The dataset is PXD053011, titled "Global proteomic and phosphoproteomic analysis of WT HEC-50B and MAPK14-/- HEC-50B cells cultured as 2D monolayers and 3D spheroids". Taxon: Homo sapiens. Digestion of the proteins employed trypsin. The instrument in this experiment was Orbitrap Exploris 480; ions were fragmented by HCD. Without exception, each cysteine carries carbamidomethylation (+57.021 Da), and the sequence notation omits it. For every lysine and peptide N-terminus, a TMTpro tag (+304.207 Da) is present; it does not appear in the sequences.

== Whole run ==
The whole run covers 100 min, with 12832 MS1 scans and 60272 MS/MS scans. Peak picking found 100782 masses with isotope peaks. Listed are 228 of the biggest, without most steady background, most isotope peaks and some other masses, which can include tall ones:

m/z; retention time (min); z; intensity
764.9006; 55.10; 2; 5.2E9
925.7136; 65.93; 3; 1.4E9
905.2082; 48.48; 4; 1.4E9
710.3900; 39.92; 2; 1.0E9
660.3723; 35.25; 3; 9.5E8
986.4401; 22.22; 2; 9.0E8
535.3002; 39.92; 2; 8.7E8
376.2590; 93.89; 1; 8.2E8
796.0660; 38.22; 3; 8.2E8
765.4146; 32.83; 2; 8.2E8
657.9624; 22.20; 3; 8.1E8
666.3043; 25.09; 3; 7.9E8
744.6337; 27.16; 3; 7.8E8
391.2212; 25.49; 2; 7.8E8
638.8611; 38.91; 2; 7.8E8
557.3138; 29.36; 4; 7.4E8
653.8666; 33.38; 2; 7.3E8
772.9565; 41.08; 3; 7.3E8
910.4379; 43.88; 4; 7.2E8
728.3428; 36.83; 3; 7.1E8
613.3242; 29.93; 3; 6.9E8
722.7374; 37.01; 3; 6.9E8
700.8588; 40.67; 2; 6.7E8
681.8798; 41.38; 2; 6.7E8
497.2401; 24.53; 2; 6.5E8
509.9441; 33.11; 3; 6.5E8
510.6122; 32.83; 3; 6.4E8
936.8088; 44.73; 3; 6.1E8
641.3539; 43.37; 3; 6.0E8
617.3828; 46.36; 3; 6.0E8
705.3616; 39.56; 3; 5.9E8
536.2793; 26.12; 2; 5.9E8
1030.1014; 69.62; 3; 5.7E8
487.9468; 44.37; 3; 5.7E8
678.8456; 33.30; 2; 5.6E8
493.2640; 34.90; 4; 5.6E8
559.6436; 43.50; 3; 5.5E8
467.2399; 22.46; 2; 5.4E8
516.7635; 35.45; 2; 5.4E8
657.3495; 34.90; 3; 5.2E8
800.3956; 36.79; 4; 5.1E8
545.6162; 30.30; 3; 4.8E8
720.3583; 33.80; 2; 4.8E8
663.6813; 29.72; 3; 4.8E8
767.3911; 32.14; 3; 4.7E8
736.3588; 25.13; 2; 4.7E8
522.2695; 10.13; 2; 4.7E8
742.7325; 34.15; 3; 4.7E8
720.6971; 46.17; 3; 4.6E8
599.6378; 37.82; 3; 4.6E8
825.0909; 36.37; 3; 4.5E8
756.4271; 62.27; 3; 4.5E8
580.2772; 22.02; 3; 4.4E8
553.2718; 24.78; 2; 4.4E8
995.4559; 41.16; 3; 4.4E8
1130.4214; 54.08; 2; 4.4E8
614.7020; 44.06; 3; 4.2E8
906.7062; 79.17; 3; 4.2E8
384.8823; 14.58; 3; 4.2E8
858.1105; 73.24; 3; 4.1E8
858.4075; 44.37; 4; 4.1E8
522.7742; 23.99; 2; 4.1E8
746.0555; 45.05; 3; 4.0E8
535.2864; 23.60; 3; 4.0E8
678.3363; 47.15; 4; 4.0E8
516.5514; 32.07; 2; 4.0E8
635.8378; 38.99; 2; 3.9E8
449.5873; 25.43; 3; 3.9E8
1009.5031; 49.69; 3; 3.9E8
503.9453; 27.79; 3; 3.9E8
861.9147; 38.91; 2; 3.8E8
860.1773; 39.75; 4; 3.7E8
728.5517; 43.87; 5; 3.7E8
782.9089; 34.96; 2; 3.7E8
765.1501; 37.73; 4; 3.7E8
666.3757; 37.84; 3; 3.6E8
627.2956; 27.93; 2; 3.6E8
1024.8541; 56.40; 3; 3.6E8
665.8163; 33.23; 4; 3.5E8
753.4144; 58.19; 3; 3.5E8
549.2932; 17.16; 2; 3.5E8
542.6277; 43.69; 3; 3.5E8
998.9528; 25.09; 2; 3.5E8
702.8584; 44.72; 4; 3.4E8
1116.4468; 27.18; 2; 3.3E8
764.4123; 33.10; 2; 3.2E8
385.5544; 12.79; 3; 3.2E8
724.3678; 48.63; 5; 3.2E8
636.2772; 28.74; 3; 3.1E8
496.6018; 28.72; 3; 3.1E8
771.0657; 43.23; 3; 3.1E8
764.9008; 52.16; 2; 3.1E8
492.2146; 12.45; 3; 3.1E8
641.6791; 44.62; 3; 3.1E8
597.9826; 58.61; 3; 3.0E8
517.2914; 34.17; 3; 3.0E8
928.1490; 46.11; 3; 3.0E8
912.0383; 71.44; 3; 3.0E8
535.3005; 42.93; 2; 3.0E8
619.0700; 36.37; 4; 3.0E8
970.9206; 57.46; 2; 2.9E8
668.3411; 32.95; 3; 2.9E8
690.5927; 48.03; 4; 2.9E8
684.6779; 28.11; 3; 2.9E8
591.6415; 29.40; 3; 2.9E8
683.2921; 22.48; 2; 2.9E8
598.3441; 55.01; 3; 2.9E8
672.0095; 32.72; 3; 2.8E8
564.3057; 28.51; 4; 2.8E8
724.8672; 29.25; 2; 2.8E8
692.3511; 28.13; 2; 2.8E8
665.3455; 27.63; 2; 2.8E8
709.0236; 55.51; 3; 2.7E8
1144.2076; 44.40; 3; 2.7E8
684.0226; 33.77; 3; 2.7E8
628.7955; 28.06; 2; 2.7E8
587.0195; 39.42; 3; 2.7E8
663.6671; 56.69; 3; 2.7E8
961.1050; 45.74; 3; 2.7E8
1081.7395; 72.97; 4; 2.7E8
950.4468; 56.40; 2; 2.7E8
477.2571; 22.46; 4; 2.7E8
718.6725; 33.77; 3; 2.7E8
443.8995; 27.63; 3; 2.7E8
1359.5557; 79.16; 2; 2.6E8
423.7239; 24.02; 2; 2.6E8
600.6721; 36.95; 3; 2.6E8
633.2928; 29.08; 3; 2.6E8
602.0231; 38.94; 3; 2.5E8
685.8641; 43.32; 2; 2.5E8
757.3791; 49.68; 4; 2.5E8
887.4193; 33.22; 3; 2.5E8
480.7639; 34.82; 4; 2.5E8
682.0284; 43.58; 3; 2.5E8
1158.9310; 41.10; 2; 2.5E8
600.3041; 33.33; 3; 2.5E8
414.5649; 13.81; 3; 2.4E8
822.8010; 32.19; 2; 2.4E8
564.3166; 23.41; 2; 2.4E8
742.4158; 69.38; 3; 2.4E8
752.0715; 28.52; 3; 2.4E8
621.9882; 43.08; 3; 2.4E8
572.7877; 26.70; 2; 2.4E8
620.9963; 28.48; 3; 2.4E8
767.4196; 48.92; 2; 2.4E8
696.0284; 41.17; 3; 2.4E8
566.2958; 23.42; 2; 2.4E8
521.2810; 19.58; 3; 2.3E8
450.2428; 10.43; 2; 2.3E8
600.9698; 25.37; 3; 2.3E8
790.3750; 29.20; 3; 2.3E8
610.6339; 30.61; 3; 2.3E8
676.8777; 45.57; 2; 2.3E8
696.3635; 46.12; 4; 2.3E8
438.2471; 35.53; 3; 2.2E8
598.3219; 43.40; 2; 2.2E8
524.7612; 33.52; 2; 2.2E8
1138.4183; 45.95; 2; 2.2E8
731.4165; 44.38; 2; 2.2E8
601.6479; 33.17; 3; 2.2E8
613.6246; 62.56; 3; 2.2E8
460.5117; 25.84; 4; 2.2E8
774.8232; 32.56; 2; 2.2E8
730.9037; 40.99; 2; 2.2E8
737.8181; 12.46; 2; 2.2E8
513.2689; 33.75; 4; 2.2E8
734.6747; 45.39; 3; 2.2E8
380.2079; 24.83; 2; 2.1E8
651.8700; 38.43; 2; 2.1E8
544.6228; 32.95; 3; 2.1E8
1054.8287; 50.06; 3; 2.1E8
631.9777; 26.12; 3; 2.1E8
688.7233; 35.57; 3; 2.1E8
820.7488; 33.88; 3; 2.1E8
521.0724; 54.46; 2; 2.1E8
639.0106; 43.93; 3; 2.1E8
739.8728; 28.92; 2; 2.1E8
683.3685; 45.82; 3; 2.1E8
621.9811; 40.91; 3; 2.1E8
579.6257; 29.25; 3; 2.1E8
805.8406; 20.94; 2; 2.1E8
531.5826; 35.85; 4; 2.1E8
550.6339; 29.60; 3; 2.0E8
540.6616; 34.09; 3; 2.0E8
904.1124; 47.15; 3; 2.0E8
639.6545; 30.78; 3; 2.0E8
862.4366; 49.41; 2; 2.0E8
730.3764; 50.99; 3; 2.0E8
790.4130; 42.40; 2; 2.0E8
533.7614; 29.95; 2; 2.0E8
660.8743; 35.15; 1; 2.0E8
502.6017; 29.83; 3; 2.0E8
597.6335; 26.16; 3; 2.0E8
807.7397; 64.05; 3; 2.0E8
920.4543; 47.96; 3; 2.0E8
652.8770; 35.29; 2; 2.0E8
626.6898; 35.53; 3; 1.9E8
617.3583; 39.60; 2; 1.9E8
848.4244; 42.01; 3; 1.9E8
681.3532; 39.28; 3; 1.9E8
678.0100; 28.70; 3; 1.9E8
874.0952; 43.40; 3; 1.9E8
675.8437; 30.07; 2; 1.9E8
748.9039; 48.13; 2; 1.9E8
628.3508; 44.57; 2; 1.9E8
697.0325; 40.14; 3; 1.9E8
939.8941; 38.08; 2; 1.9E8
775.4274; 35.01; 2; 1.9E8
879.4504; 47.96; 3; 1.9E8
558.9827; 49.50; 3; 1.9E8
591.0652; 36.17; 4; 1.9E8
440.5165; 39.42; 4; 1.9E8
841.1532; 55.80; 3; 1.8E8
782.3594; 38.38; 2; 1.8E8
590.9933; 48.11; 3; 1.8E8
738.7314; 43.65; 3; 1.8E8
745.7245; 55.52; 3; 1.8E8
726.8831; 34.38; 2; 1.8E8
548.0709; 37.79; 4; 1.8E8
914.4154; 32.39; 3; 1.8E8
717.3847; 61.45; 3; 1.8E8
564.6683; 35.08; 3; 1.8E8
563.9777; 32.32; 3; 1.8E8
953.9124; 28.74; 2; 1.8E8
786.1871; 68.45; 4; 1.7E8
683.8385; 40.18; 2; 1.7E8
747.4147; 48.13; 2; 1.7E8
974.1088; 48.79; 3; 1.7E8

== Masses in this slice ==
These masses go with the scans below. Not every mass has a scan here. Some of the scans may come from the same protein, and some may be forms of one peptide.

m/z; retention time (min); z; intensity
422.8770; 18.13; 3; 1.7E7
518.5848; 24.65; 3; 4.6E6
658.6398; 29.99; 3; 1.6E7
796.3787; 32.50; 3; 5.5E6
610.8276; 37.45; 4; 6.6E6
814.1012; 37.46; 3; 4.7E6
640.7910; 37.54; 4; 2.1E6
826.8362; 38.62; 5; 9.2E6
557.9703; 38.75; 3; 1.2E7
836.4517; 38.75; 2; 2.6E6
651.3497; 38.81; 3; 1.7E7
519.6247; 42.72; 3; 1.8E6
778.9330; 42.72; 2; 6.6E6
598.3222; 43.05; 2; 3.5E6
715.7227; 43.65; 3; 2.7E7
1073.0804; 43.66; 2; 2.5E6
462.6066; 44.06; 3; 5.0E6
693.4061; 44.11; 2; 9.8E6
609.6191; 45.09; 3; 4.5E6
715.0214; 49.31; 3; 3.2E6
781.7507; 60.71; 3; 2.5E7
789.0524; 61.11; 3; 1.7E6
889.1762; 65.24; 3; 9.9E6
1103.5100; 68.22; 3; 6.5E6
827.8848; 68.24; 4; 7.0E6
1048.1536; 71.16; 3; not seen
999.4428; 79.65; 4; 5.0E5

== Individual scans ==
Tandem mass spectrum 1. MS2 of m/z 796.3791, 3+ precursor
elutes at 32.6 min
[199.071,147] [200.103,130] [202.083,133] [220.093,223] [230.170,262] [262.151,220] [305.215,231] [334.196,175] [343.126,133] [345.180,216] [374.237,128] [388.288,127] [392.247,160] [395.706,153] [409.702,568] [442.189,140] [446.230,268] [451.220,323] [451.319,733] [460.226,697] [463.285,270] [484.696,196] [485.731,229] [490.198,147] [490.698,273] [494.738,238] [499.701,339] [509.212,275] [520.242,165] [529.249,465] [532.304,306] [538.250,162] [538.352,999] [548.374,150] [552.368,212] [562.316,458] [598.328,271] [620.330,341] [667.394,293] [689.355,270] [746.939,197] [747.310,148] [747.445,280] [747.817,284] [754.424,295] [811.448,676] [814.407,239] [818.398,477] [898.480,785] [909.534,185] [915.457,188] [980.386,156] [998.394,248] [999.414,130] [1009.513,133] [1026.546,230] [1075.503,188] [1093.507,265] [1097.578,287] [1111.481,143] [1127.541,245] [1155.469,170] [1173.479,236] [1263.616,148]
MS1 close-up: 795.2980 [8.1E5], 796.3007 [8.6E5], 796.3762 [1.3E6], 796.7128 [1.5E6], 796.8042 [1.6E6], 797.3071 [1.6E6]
Fragment annotation:
y(1) 451.319
y(2) 538.352
y(3) 667.394
y(4) 754.424
y(5) 811.448
y(6) 898.480
y(7) 1026.546
y(8) 1097.578
b(1) 392.247
b(3) 620.330
y(7)-NH3 1009.513
b(4)-H3PO4 689.355
b(5)-H3PO4 818.398
b(6)-H2O 999.414
b(8)-H3PO4 1093.507
b(8)-H2O 1173.479
b(10)-H3PO4 1263.616
intact tag 305.215
Proposed peptide: SNNS[Phospho]ETSSVAQSGSESK (almost certain, 98%)

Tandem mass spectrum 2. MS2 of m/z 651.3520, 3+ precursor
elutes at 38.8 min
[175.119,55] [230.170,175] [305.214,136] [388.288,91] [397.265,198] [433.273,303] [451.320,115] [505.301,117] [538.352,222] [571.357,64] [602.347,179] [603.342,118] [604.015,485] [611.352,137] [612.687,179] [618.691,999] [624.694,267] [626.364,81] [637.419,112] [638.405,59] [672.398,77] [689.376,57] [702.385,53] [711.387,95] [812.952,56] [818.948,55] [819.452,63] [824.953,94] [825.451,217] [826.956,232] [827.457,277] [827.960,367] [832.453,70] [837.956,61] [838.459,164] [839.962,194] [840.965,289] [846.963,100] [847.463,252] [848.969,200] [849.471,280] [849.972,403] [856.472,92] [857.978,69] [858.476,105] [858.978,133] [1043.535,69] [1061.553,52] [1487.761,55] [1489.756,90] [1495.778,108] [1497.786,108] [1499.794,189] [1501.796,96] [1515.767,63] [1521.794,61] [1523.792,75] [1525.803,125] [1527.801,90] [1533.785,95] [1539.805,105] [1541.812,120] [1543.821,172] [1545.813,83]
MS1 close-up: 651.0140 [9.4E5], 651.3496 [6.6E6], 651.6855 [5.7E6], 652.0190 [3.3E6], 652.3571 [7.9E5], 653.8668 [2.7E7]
Fragment annotation:
y(1) 451.320
y(2) 538.352
y(3) 637.419
y(4)++ 397.265
y(6)++ 505.301
y(8)++ 626.364
b(1) 433.273
b(3)-H3PO4 603.342
precursor-H3PO4+++ 618.691
intact tag 305.214
Proposed peptide: QTS[Phospho]IETDRVSK (more likely than not, 65%) / QT[Phospho]SIETDRVSK (less likely, 35%)
The fragments leave the site open.

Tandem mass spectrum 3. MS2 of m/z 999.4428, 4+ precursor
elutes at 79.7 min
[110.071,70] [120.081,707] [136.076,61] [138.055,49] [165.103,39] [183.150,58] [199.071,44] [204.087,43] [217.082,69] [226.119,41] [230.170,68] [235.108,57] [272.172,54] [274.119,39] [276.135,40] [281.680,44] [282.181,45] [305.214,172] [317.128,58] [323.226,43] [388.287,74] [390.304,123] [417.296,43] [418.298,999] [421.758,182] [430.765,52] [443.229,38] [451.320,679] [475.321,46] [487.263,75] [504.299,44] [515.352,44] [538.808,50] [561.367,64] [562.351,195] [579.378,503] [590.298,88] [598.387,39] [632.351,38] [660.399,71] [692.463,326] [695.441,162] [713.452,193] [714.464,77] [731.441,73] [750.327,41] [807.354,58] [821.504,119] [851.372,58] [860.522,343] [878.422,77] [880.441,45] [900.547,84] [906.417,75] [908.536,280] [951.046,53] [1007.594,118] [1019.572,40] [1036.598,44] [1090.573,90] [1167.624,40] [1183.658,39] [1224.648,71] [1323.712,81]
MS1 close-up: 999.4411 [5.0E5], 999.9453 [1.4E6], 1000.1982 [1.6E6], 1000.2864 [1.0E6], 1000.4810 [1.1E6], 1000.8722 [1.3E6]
Fragment annotation:
y(1) 451.320
y(2) 579.378
y(3) 692.463
y(4) 821.504
y(5) 908.536
y(6) 1036.598
y(7) 1183.658
b(1) 418.298
b(2) 515.352
b(4) 713.452
b(5) 860.522
b(6) 1007.594
b(7) 1167.624
b(8) 1224.648
b(9) 1323.712
y(2)-H2O 561.367
y(2)-NH3 562.351
y(2)-NH3++ 281.680
y(6)-NH3 1019.572
b(4)-H2O 695.441
a(1) 390.304
internal DT-H2O 199.071
internal DT 217.082
internal FQ 276.135
internal CGV 317.128
internal PPTF 443.229
internal PPTFF 590.298
internal PPTFFC 750.327
immonium F 120.081
intact tag 305.214
Proposed peptide: LPPTFFCGVCS[Phospho]DTDEDNGNGEDFQSELQK (more likely than not, 65%) / LPPTFFCGVCSDT[Phospho]DEDNGNGEDFQSELQK (less likely, 30%)
The fragments leave the site open.

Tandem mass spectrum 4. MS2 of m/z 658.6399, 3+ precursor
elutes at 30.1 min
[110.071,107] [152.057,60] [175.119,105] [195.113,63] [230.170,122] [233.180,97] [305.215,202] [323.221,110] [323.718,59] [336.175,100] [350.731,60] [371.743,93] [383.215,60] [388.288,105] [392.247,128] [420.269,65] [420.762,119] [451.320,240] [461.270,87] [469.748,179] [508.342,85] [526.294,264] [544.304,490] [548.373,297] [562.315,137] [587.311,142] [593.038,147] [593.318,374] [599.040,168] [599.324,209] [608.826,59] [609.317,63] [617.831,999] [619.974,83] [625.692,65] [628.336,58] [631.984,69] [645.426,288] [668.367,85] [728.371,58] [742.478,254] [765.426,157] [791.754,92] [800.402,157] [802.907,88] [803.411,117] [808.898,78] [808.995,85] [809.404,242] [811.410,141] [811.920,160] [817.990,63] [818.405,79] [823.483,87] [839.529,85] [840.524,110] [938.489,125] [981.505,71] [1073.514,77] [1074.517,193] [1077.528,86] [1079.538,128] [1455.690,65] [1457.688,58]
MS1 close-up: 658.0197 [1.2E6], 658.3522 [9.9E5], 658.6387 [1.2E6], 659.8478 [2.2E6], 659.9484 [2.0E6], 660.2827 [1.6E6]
Fragment annotation:
y(1) 451.320
y(2) 508.342
y(3) 668.367
y(4) 765.426
y(4)++ 383.215
b(1) 392.247
y(8)-H3PO4++ 608.826
b(2)-H2O 461.270
b(3)-H3PO4 562.315
intact tag 305.215
Proposed peptide: SST[Phospho]PRES[Phospho]PCGK (about even, 55%) / SS[Phospho]TPRES[Phospho]PCGK (less likely, 25%) / SS[Phospho]T[Phospho]PRESPCGK (less likely, 5%)
The fragments leave the site open.

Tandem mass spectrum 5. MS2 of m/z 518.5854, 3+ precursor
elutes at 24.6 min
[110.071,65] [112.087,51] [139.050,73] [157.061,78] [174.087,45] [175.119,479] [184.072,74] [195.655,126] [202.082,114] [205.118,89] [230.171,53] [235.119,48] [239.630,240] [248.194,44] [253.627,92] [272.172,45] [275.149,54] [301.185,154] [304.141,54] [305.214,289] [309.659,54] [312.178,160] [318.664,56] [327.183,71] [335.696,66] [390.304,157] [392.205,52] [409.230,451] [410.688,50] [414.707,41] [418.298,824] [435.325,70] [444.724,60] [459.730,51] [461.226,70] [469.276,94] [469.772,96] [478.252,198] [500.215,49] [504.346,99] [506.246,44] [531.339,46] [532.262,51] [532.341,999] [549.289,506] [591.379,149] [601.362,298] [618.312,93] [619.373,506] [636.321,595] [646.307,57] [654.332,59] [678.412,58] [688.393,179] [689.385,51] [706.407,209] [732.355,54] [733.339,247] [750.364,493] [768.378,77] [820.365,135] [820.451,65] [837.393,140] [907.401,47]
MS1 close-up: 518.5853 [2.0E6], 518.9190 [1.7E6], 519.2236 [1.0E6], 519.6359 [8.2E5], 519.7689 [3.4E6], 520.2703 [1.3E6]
Fragment annotation:
y(1) 175.119
y(2) 312.178
y(3) 409.230
y(3)++ 205.118
b(1) 418.298
b(2) 532.341
b(3) 619.373
b(4) 706.407
b(5) 820.451
y(3)-NH3 392.205
y(4)-H3PO4 478.252
y(4)-H3PO4++ 239.630
y(5)-H3PO4 549.289
y(5)-H3PO4++ 275.149
y(6)-H3PO4 636.321
y(6)-H3PO4++ 318.664
y(7)-H3PO4 750.364
y(8)-H3PO4 837.393
b(3)-H2O 601.362
b(4)-H2O 688.393
b(4)-NH3 689.385
a(1) 390.304
a(2) 504.346
a(3) 591.379
a(4) 678.412
internal NS-CO 174.087
internal NS-H2O 184.072
internal NS 202.082
internal PH 235.119
immonium H 110.071
immonium R-NH3 112.087
intact tag 305.214
Proposed peptide: LNSSNSAS[Phospho]PHR (almost certain, 99%)

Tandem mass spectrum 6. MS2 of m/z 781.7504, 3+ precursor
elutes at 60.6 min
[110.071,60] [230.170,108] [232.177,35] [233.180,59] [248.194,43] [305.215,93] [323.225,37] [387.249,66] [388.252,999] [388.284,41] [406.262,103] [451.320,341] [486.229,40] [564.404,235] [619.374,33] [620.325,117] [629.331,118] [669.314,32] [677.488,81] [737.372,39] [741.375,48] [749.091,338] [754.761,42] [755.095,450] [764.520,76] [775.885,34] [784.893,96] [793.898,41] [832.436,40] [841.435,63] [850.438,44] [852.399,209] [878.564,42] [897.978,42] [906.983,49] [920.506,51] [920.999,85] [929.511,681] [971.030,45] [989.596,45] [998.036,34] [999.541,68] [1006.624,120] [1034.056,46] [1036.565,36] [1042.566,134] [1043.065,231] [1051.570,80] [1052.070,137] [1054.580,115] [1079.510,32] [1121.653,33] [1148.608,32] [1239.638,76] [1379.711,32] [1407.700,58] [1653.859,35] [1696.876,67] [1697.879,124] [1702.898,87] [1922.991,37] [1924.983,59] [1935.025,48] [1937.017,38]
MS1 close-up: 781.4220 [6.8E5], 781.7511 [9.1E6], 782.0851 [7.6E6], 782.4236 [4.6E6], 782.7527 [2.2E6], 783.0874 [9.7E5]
Fragment annotation:
y(1) 451.320
y(2) 564.404
y(3) 677.488
y(4) 764.520
y(5) 878.564
y(6) 1006.624
y(7) 1121.653
y(13)++ 929.511
b(1) 486.229
b(8)++ 669.314
y(6)-NH3 989.596
y(13)-H2O++ 920.506
y(13)-NH3++ 920.999
b(8)-H3PO4 1239.638
b(8)-H3PO4++ 620.325
b(10)-H3PO4++ 741.375
b(11)-H3PO4++ 784.893
b(12)-H3PO4++ 841.435
b(13)-H3PO4++ 897.978
precursor-H3PO4+++ 749.091
internal PPRWAE 737.372
intact tag 305.215
Proposed peptide: T[Phospho]PPRWAEDQNSLLK (almost certain, 99%)

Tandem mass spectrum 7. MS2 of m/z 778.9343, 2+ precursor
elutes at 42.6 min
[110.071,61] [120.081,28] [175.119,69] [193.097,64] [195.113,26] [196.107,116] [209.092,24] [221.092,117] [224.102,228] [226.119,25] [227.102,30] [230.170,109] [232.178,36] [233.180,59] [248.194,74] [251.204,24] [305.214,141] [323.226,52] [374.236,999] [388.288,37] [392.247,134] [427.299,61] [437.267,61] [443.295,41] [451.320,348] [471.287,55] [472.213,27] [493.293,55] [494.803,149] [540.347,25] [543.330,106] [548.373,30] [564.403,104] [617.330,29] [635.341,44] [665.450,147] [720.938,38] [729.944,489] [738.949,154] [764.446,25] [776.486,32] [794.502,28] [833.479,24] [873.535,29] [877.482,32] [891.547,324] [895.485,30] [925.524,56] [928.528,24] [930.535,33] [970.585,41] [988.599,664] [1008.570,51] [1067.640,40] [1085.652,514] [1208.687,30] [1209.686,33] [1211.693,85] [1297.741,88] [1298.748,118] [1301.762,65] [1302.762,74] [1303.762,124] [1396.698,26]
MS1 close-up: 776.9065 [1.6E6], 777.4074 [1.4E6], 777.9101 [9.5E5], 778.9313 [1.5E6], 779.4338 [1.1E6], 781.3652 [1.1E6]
Fragment annotation:
y(1) 451.320
y(2) 564.403
y(3) 665.450
y(5) 891.547
y(6) 988.599
y(6)++ 494.803
y(7) 1085.652
y(7)++ 543.330
b(1) 472.213
y(4)-H2O 776.486
y(5)-H2O 873.535
y(5)-H2O++ 437.267
y(6)-H2O 970.585
y(7)-H2O 1067.640
b(2)-H3PO4 471.287
b(6)-H3PO4 895.485
b(7)-H3PO4 1008.570
precursor-H3PO4++ 729.944
internal PP 195.113
internal PE-H2O 209.092
internal PE 227.102
internal PPPETI 635.341
intact tag 305.214
Proposed peptide: S[Phospho]PPPETIK (highly likely, 90%) / S[Phospho]PPPETLK (less likely, 10%)
Mass alone cannot separate the I and L versions.

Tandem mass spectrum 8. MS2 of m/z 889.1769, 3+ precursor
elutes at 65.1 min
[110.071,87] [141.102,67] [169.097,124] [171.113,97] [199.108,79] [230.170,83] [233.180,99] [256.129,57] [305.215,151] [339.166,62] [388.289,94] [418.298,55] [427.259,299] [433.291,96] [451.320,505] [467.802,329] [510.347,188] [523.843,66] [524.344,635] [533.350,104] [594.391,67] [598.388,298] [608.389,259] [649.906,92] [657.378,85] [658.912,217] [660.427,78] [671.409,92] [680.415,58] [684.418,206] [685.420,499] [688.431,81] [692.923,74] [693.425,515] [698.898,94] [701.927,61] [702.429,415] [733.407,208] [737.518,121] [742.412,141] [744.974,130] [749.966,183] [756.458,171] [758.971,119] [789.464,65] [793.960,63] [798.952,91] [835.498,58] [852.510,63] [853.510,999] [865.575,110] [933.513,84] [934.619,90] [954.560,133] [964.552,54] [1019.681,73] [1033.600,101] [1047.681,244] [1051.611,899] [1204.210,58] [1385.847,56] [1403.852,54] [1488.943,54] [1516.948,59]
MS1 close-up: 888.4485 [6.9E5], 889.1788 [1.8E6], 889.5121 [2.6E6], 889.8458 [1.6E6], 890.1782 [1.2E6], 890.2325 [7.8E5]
Fragment annotation:
y(1) 451.320
y(2) 598.388
y(3) 685.420
y(4) 756.458
y(5) 853.510
y(5)++ 427.259
y(6) 954.560
y(7) 1051.611
b(1) 737.518
b(2) 865.575
b(2)++ 433.291
b(6)++ 657.378
y(5)-H2O 835.498
y(7)-H2O 1033.600
b(3)-H3PO4++ 467.802
b(4)-H3PO4 1047.681
b(4)-H3PO4++ 524.344
b(6)-H3PO4++ 608.389
b(7)-H3PO4++ 658.912
b(7)-H2O++ 698.898
b(8)-H3PO4 1403.852
b(8)-H3PO4++ 702.429
b(8)-H2O++ 742.412
b(9)-H3PO4 1516.948
b(9)-H3PO4++ 758.971
b(9)-H2O++ 798.952
internal PA-CO 141.102
internal PA 169.097
internal PT-CO 171.113
internal PT 199.108
internal PAS 256.129
intact tag 305.215
Proposed peptide: KQS[Phospho]LPATSIPTPASFK (almost certain, 99%)

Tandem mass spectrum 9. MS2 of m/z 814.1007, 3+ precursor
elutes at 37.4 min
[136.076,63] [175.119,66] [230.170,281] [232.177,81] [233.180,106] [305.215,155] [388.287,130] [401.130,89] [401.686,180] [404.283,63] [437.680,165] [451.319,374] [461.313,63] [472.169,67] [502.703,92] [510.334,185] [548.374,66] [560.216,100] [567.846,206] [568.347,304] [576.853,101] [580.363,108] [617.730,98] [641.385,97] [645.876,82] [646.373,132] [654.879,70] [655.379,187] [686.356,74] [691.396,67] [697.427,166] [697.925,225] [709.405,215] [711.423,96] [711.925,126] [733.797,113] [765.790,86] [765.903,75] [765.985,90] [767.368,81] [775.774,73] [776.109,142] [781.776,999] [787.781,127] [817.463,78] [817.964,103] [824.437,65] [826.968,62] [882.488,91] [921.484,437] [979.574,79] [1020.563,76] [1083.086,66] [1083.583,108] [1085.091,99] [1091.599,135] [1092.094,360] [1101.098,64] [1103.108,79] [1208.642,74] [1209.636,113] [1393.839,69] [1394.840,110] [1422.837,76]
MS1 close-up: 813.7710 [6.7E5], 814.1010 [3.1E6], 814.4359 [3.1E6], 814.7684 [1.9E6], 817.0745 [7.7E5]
Fragment annotation:
y(1) 451.319
y(2) 580.363
y(3) 709.405
y(4) 824.437
y(5) 921.484
y(8) 1208.642
b(1) 461.313
y(3)-H2O 691.396
b(4)-H3PO4++ 510.334
b(5)-H3PO4++ 567.846
b(7)-H3PO4++ 654.879
b(8)-H3PO4++ 711.423
b(10)-H3PO4++ 817.463
intact tag 305.215
b(8)-H3PO4++ isotope 711.925
b(10)-H3PO4++ isotope 817.964
Proposed peptide: RKGS[Phospho]DSSIPDEEK (almost certain, 98%)

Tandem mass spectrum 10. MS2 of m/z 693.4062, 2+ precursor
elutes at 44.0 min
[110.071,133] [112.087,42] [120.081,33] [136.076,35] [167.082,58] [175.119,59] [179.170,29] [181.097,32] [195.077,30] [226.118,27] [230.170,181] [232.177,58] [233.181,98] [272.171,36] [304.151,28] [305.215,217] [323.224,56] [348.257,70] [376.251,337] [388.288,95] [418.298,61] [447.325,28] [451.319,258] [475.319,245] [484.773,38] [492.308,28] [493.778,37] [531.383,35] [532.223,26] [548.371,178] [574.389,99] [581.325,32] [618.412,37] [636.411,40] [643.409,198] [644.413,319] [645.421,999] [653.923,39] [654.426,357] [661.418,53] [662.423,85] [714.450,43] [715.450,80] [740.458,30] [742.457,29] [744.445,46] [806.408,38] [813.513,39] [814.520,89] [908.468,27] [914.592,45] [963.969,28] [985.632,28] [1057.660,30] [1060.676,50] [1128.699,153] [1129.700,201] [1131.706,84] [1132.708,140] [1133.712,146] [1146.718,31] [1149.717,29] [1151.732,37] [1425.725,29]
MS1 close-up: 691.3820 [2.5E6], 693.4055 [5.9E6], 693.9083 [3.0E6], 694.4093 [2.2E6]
Fragment annotation:
y(1) 451.319
y(2) 548.371
y(3) 645.421
b(1) 376.251
b(2) 475.319
b(3) 574.389
y(4)-H3PO4 714.450
y(5)-H3PO4 813.513
b(4)-H3PO4 643.409
b(5)-H3PO4 740.458
a(1) 348.257
a(2) 447.325
precursor-H3PO4++ 644.413
intact tag 305.215
Proposed peptide: AVVS[Phospho]PPK (almost certain, 98%)

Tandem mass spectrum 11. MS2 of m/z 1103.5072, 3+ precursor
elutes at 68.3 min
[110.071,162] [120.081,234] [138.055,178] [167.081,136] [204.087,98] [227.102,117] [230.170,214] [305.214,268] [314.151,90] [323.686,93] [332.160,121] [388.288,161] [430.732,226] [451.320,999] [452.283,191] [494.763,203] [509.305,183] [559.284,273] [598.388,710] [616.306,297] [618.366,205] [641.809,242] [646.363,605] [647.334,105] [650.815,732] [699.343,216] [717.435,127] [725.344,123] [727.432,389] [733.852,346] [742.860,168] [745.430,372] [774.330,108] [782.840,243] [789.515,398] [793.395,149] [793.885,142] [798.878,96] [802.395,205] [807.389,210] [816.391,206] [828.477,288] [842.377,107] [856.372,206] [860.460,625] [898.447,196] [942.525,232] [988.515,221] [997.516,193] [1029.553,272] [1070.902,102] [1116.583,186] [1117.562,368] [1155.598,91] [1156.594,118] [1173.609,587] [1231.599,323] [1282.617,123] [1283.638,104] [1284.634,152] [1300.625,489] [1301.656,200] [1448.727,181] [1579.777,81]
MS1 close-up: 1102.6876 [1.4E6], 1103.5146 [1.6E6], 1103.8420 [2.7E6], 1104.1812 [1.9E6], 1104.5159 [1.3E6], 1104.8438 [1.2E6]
Fragment annotation:
y(1) 451.320
y(2) 598.388
y(3) 727.432
y(4) 828.477
y(5) 942.525
y(6) 1029.553
y(7) 1116.583
y(8) 1173.609
y(9) 1301.656
y(10) 1448.727
y(11) 1579.777
b(1) 452.283
b(2) 509.305
b(3) 646.363
b(3)++ 323.686
b(4) 745.430
b(5) 860.460
b(5)++ 430.732
b(6) 988.515
b(6)++ 494.763
b(7) 1117.562
b(7)++ 559.284
b(8) 1231.599
b(8)++ 616.306
y(8)-H2O 1155.598
y(8)-NH3 1156.594
y(9)-NH3 1284.634
y(13)-H2O++ 898.447
b(9)-H3PO4 1300.625
b(9)-H3PO4++ 650.815
b(10)-H3PO4++ 699.343
b(11)-H3PO4++ 742.860
b(11)-H2O++ 782.840
b(12)-H3PO4++ 816.391
b(12)-H2O++ 856.372
a(3) 618.366
a(4) 717.435
internal PSF-H2O 314.151
internal PSF 332.160
immonium H 110.071
immonium F 120.081
intact tag 305.214
Proposed peptide: FGHVDQENS[Phospho]PSFMFQGSSNTEFK (almost certain, 99%)

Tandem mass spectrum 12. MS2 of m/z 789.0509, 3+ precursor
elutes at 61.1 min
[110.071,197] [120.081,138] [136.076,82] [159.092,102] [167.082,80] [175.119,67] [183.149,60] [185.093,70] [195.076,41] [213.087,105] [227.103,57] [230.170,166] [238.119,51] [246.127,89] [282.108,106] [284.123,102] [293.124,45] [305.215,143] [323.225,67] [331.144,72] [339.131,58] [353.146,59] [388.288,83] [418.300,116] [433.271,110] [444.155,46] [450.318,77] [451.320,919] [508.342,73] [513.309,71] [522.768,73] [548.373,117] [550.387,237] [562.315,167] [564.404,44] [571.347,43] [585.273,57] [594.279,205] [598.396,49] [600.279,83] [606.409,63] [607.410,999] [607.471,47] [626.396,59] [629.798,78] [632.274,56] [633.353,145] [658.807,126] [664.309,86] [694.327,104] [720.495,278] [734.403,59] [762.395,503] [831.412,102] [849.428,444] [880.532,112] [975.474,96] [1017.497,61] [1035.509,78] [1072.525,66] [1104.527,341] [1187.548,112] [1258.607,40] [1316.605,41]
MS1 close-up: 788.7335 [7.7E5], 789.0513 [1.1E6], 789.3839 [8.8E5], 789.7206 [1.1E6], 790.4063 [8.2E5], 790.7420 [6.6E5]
Fragment annotation:
y(1) 451.320
y(2) 550.387
y(3) 607.410
y(4) 720.495
y(5) 880.532
b(1) 433.271
b(2) 562.315
b(3) 633.353
b(4) 762.395
b(5) 849.428
b(6) 1035.509
b(5)-H2O 831.412
b(6)-H2O 1017.497
b(7)-H3PO4 1104.527
b(9)-H3PO4 1316.605
a(4) 734.403
internal PD-CO 185.093
internal PD 213.087
internal PDA 284.123
internal CLG 331.144
internal PDAC 444.155
immonium W 159.092
intact tag 305.215
Proposed peptide: QEAESWS[Phospho]PDACLGVK (almost certain, 99%)

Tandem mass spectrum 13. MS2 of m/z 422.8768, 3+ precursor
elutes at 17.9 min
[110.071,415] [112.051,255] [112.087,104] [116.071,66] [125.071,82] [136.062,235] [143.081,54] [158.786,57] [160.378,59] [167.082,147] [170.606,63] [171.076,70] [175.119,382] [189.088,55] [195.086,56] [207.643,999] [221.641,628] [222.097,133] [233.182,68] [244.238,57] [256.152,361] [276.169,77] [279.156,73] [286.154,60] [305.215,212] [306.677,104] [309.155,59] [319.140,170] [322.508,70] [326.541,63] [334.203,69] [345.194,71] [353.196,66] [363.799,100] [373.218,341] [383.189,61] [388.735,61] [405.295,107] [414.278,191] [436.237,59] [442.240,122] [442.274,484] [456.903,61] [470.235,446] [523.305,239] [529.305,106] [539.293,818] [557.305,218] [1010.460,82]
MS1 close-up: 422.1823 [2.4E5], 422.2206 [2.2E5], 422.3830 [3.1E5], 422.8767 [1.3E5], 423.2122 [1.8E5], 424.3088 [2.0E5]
Fragment annotation:
y(1) 175.119
y(2) 276.169
y(3) 373.218
y(5) 557.305
y(5)++ 279.156
b(1) 442.274
b(1)++ 221.641
b(2) 529.305
y(4)-H2O 442.240
y(5)-H2O 539.293
b(2)-H2O++ 256.152
b(3)-H3PO4++ 306.677
a(1) 414.278
immonium H 110.071
immonium R-NH3 112.087
intact tag 305.215
Proposed peptide: HST[Phospho]PSPTR (about even, 60%) / HS[Phospho]TPSPTR (less likely, 20%) / HSTPS[Phospho]PTR (less likely, 15%)
The fragments leave the site open.

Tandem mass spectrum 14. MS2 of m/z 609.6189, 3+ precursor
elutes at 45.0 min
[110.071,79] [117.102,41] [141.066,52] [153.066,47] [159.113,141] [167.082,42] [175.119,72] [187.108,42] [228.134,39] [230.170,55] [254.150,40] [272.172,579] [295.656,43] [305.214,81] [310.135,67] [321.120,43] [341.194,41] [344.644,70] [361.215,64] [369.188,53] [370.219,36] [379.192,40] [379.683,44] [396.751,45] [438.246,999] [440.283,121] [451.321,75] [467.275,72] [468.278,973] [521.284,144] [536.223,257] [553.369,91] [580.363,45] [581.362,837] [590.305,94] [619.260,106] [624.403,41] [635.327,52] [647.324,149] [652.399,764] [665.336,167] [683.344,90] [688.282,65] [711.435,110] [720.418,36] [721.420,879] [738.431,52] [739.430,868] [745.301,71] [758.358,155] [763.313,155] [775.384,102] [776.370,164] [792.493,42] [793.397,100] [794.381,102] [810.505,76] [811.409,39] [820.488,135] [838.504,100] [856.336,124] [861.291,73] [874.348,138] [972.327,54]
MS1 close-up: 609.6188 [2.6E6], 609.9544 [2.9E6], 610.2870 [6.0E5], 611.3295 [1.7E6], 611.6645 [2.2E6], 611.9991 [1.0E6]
Fragment annotation:
y(1) 175.119
y(2) 272.172
y(4) 536.223
y(7) 861.291
b(1) 468.278
b(2) 581.362
b(3) 652.399
b(4) 739.430
b(5) 838.504
y(3)-H3PO4 341.194
y(4)-H3PO4 438.246
y(5)-H3PO4 619.260
y(5)-H3PO4++ 310.135
y(7)-H3PO4 763.313
y(8)-NH3 972.327
b(4)-H2O 721.420
b(5)-H2O 820.488
a(1) 440.283
a(2) 553.369
a(3) 624.403
a(4) 711.435
a(5) 810.505
internal SV-CO 159.113
internal SV 187.108
internal VQ 228.134
intact tag 305.214
Proposed peptide: YIASVQGST[Phospho]PS[Phospho]PR (almost certain, 98%)

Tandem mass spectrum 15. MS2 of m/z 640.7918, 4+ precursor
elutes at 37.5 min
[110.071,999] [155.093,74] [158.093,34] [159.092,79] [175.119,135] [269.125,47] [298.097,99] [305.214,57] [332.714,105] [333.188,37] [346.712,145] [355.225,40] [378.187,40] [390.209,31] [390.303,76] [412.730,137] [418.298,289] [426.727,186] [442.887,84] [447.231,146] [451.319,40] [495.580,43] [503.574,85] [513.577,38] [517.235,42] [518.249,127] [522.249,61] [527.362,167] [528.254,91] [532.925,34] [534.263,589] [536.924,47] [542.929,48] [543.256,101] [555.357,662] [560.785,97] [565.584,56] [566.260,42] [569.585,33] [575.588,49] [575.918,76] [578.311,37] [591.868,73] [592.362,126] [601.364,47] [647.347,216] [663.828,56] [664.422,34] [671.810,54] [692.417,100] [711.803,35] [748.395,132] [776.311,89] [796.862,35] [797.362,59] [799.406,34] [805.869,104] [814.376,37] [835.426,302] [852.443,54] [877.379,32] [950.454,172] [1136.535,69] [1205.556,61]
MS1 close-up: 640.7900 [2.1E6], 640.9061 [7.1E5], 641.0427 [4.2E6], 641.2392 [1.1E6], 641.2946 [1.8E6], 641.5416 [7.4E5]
Fragment annotation:
y(1) 175.119
y(3) 390.209
y(4) 447.231
y(5) 534.263
y(6) 647.347
y(7) 748.395
y(8) 835.426
y(9) 950.454
y(10) 1136.535
b(1) 418.298
b(2) 555.357
b(3) 692.417
b(3)++ 346.712
b(4) 852.443
b(4)++ 426.727
b(7)++ 560.785
b(11)+++ 575.918
y(1)-NH3 158.093
y(5)-NH3 517.235
y(11)-H3PO4 1205.556
y(12)-H3PO4++ 671.810
b(9)-H3PO4++ 663.828
b(11)-H3PO4++ 814.376
a(1) 390.303
a(2) 527.362
a(3) 664.422
internal PGN 269.125
internal HC 298.097
immonium H 110.071
immonium W 159.092
intact tag 305.214
Proposed peptide: LHHCPGNHS[Phospho]WDSTISGSQR (almost certain, 99%)

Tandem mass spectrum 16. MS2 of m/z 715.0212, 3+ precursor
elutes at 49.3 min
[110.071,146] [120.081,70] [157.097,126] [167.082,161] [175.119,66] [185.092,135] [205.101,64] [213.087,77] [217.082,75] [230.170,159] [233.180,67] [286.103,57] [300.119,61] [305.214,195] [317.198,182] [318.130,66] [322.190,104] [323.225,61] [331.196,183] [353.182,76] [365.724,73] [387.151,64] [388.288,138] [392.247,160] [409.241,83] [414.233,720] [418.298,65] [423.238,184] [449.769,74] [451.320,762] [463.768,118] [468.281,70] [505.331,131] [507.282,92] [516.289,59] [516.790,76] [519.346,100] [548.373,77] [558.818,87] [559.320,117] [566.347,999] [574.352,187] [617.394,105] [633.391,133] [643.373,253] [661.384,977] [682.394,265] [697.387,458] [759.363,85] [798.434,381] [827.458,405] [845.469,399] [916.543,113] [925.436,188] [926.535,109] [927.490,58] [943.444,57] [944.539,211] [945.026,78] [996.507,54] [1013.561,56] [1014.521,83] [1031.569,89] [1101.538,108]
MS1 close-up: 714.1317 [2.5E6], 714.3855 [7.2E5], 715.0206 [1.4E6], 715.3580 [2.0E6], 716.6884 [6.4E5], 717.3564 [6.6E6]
Fragment annotation:
y(1) 451.320
y(2) 566.347
y(3) 697.387
y(4) 798.434
y(6) 1014.521
y(7) 1101.538
b(1) 392.247
b(2) 505.331
b(4) 759.363
b(6) 943.444
y(6)-H2O 996.507
b(3)-H3PO4 574.352
b(4)-H3PO4 661.384
b(6)-H3PO4 845.469
b(6)-H2O 925.436
b(7)-H3PO4 944.539
b(8)-H3PO4 1031.569
internal SP-CO 157.097
internal SP-H2O 167.082
internal SP 185.092
internal SE 217.082
internal SET-H2O 300.119
internal SET 318.130
intact tag 305.214
Proposed peptide: SIS[Phospho]SPSVSSETMDK (about even, 60%) / SISS[Phospho]PSVSSETMDK (less likely, 35%)
The fragments leave the site open.

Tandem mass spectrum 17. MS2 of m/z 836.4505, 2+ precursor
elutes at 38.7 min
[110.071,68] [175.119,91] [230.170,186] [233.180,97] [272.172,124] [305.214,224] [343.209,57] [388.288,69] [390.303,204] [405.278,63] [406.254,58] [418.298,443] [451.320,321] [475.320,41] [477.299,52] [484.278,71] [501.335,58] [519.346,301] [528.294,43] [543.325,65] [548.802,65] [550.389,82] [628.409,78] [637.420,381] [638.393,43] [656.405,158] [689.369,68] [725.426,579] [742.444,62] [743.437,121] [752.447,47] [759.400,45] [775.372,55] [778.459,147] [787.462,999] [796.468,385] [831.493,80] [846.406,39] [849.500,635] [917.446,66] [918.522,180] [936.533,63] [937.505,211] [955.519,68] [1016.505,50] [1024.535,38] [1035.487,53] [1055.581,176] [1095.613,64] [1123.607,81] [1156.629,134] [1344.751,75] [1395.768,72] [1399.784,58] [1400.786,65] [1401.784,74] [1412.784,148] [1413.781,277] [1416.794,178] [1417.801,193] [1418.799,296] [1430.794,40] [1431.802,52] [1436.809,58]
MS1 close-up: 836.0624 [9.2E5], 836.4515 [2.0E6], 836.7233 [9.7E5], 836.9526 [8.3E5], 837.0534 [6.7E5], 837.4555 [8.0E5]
Fragment annotation:
y(1) 451.320
y(2) 550.389
y(3) 637.420
y(4) 752.447
y(5) 849.500
y(6) 1016.505
b(1) 418.298
b(2) 519.346
b(3) 656.405
b(6) 1035.487
y(5)-H2O 831.493
y(6)-H3PO4 918.522
y(7)-H3PO4 1055.581
y(7)-H3PO4++ 528.294
y(8)-H3PO4 1156.629
b(2)-H2O 501.335
b(3)-H2O 638.393
b(4)-H3PO4 725.426
b(6)-H3PO4 937.505
b(7)-H3PO4 1024.535
b(8)-H3PO4 1123.607
a(1) 390.303
a(3) 628.409
precursor-H3PO4++ 787.462
immonium H 110.071
intact tag 305.214
Proposed peptide: ITHS[Phospho]PDSVK (almost certain, 99%)

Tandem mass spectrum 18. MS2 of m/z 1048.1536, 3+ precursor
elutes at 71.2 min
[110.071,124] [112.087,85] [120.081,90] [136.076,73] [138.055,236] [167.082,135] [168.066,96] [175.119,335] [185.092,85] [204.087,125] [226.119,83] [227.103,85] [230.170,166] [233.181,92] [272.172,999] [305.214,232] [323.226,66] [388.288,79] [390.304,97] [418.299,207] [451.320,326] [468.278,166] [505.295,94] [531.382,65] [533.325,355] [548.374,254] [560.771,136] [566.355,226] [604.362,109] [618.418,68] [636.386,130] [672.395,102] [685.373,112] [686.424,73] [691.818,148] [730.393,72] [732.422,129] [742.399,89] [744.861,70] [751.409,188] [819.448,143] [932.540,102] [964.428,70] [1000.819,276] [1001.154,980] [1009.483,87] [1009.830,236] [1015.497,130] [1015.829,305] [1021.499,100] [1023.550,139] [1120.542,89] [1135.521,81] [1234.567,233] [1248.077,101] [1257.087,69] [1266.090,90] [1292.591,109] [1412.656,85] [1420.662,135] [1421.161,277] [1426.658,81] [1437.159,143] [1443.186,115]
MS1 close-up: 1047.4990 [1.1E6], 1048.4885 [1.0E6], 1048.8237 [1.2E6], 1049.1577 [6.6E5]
Fragment annotation:
y(1) 175.119
y(2) 272.172
b(1) 418.299
b(2) 533.325
b(3) 604.362
b(4) 732.422
b(5) 819.448
b(6) 932.540
y(12)-H3PO4 1426.658
a(1) 390.304
precursor-H3PO4+++ 1015.497
immonium R-NH3 112.087
immonium F 120.081
immonium Y 136.076
intact tag 305.214
precursor-H3PO4+++ isotope 1015.829
Proposed peptide: LDAQSLNLSQEDFDRYMSGQTS[Phospho]PR (more likely than not, 70%) / LDAQSLNLSQEDFDRYMS[Phospho]GQTSPR (less likely, 10%)
The fragments leave the site open.

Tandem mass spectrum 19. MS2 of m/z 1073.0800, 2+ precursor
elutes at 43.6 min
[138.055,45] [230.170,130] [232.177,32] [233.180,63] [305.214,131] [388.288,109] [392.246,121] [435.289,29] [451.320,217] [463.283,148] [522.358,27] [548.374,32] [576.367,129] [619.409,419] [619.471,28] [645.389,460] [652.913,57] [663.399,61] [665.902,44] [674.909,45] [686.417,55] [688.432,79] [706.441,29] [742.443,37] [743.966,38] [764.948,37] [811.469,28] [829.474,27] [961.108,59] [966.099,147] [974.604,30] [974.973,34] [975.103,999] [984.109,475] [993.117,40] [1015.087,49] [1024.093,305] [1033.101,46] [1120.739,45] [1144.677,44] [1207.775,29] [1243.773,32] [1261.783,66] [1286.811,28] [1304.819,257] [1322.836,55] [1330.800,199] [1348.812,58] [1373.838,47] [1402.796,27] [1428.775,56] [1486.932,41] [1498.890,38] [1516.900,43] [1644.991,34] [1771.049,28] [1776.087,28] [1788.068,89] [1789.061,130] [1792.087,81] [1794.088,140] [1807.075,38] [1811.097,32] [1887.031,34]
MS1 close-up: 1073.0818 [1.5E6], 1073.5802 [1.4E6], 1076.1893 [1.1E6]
Fragment annotation:
y(1) 451.320
y(2) 522.358
y(3) 619.409
y(7) 1402.796
b(1) 392.246
b(2) 463.283
b(3) 576.367
y(4)-H3PO4 688.432
y(5)-H3PO4 1120.739
y(6)-H3PO4 1207.775
y(7)-H3PO4 1304.819
y(7)-H3PO4++ 652.913
b(4)-H3PO4 645.389
b(5)-H3PO4 742.443
b(6)-H3PO4 829.474
b(7)-H3PO4 1261.783
b(8)-H3PO4 1428.775
a(2) 435.289
a(3) 548.374
precursor-H3PO4++ 1024.093
intact tag 305.214
Proposed peptide: SALS[Phospho]PSKS[Phospho]PAK (almost certain, 99%)

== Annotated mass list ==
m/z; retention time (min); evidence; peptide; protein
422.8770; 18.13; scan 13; HST[Phospho]PSPTR (site uncertain); RANBP2
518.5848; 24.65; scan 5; LNSSNSAS[Phospho]PHR; RANBP2
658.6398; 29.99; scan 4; SST[Phospho]PRES[Phospho]PCGK (site uncertain); RANBP2 (or a close relative)
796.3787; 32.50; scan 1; SNNS[Phospho]ETSSVAQSGSESK; RANBP2 (or a close relative)
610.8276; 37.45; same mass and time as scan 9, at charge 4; RKGS[Phospho]DSSIPDEEK; JMJD1C
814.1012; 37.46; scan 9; RKGS[Phospho]DSSIPDEEK; JMJD1C
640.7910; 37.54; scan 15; LHHCPGNHS[Phospho]WDSTISGSQR; RIPK2
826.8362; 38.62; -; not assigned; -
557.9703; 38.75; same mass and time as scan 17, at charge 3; ITHS[Phospho]PDSVK; JMJD1C
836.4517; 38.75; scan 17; ITHS[Phospho]PDSVK; JMJD1C
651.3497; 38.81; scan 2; QTS[Phospho]IETDRVSK (site uncertain); RABGEF1
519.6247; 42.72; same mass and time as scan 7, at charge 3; S[Phospho]PPPETIK; JMJD1C (or a close relative)
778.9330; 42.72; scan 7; S[Phospho]PPPETIK; JMJD1C (or a close relative)
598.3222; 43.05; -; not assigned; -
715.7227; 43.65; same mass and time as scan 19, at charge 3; SALS[Phospho]PSKS[Phospho]PAK; RANBP2 (or a close relative)
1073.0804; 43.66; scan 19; SALS[Phospho]PSKS[Phospho]PAK; RANBP2 (or a close relative)
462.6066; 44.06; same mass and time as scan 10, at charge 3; AVVS[Phospho]PPK; RANBP2 (or a close relative)
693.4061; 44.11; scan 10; AVVS[Phospho]PPK; RANBP2 (or a close relative)
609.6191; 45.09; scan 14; YIASVQGST[Phospho]PS[Phospho]PR; RANBP2
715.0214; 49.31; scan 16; SIS[Phospho]SPSVSSETMDK (site uncertain); RANBP2
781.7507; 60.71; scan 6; T[Phospho]PPRWAEDQNSLLK; RANBP2 (or a close relative)
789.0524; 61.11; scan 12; QEAESWS[Phospho]PDACLGVK; RABGEF1
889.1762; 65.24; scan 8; KQS[Phospho]LPATSIPTPASFK; RANBP2
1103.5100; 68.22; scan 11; FGHVDQENS[Phospho]PSFMFQGSSNTEFK; RANBP2
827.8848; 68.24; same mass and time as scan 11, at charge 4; FGHVDQENS[Phospho]PSFMFQGSSNTEFK; RANBP2
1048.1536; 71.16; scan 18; LDAQSLNLSQEDFDRYMSGQTS[Phospho]PR (uncertain); RABGEF1, if the peptide is right
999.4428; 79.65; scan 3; LPPTFFCGVCS[Phospho]DTDEDNGNGEDFQSELQK (site uncertain); RANBP2

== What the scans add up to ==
- Scans 1, 3, 4, 5, 6, 8, 10, 11, 13, 14, 16 and 19: 12 peptides of E3 SUMO-protein ligase RanBP2 (RANBP2, P49792). These scans cover residues 11-23, 777-784, 799-812, 830-840, 1507-1522, 1861-1883, 2273-2283, 2456-2466, 2507-2513, 2555-2571, 2731-2759 and 2802-2815 of its 3224 residues. 5 of the peptides could also come from a close relative.
- Scans 2 and 12: 2 peptides of Rab5 GDP/GTP exchange factor (RABGEF1, Q9UJ41). These scans cover residues 130-140 and 394-408 of its 491 residues. Scan 18 may belong here too.
- Scans 7, 9 and 17: 3 peptides of Probable JmjC domain-containing histone demethylation protein 2C (JMJD1C, Q15652). These scans cover residues 314-326, 617-624 and 649-657 of its 2540 residues. 1 of the peptides could also come from a close relative.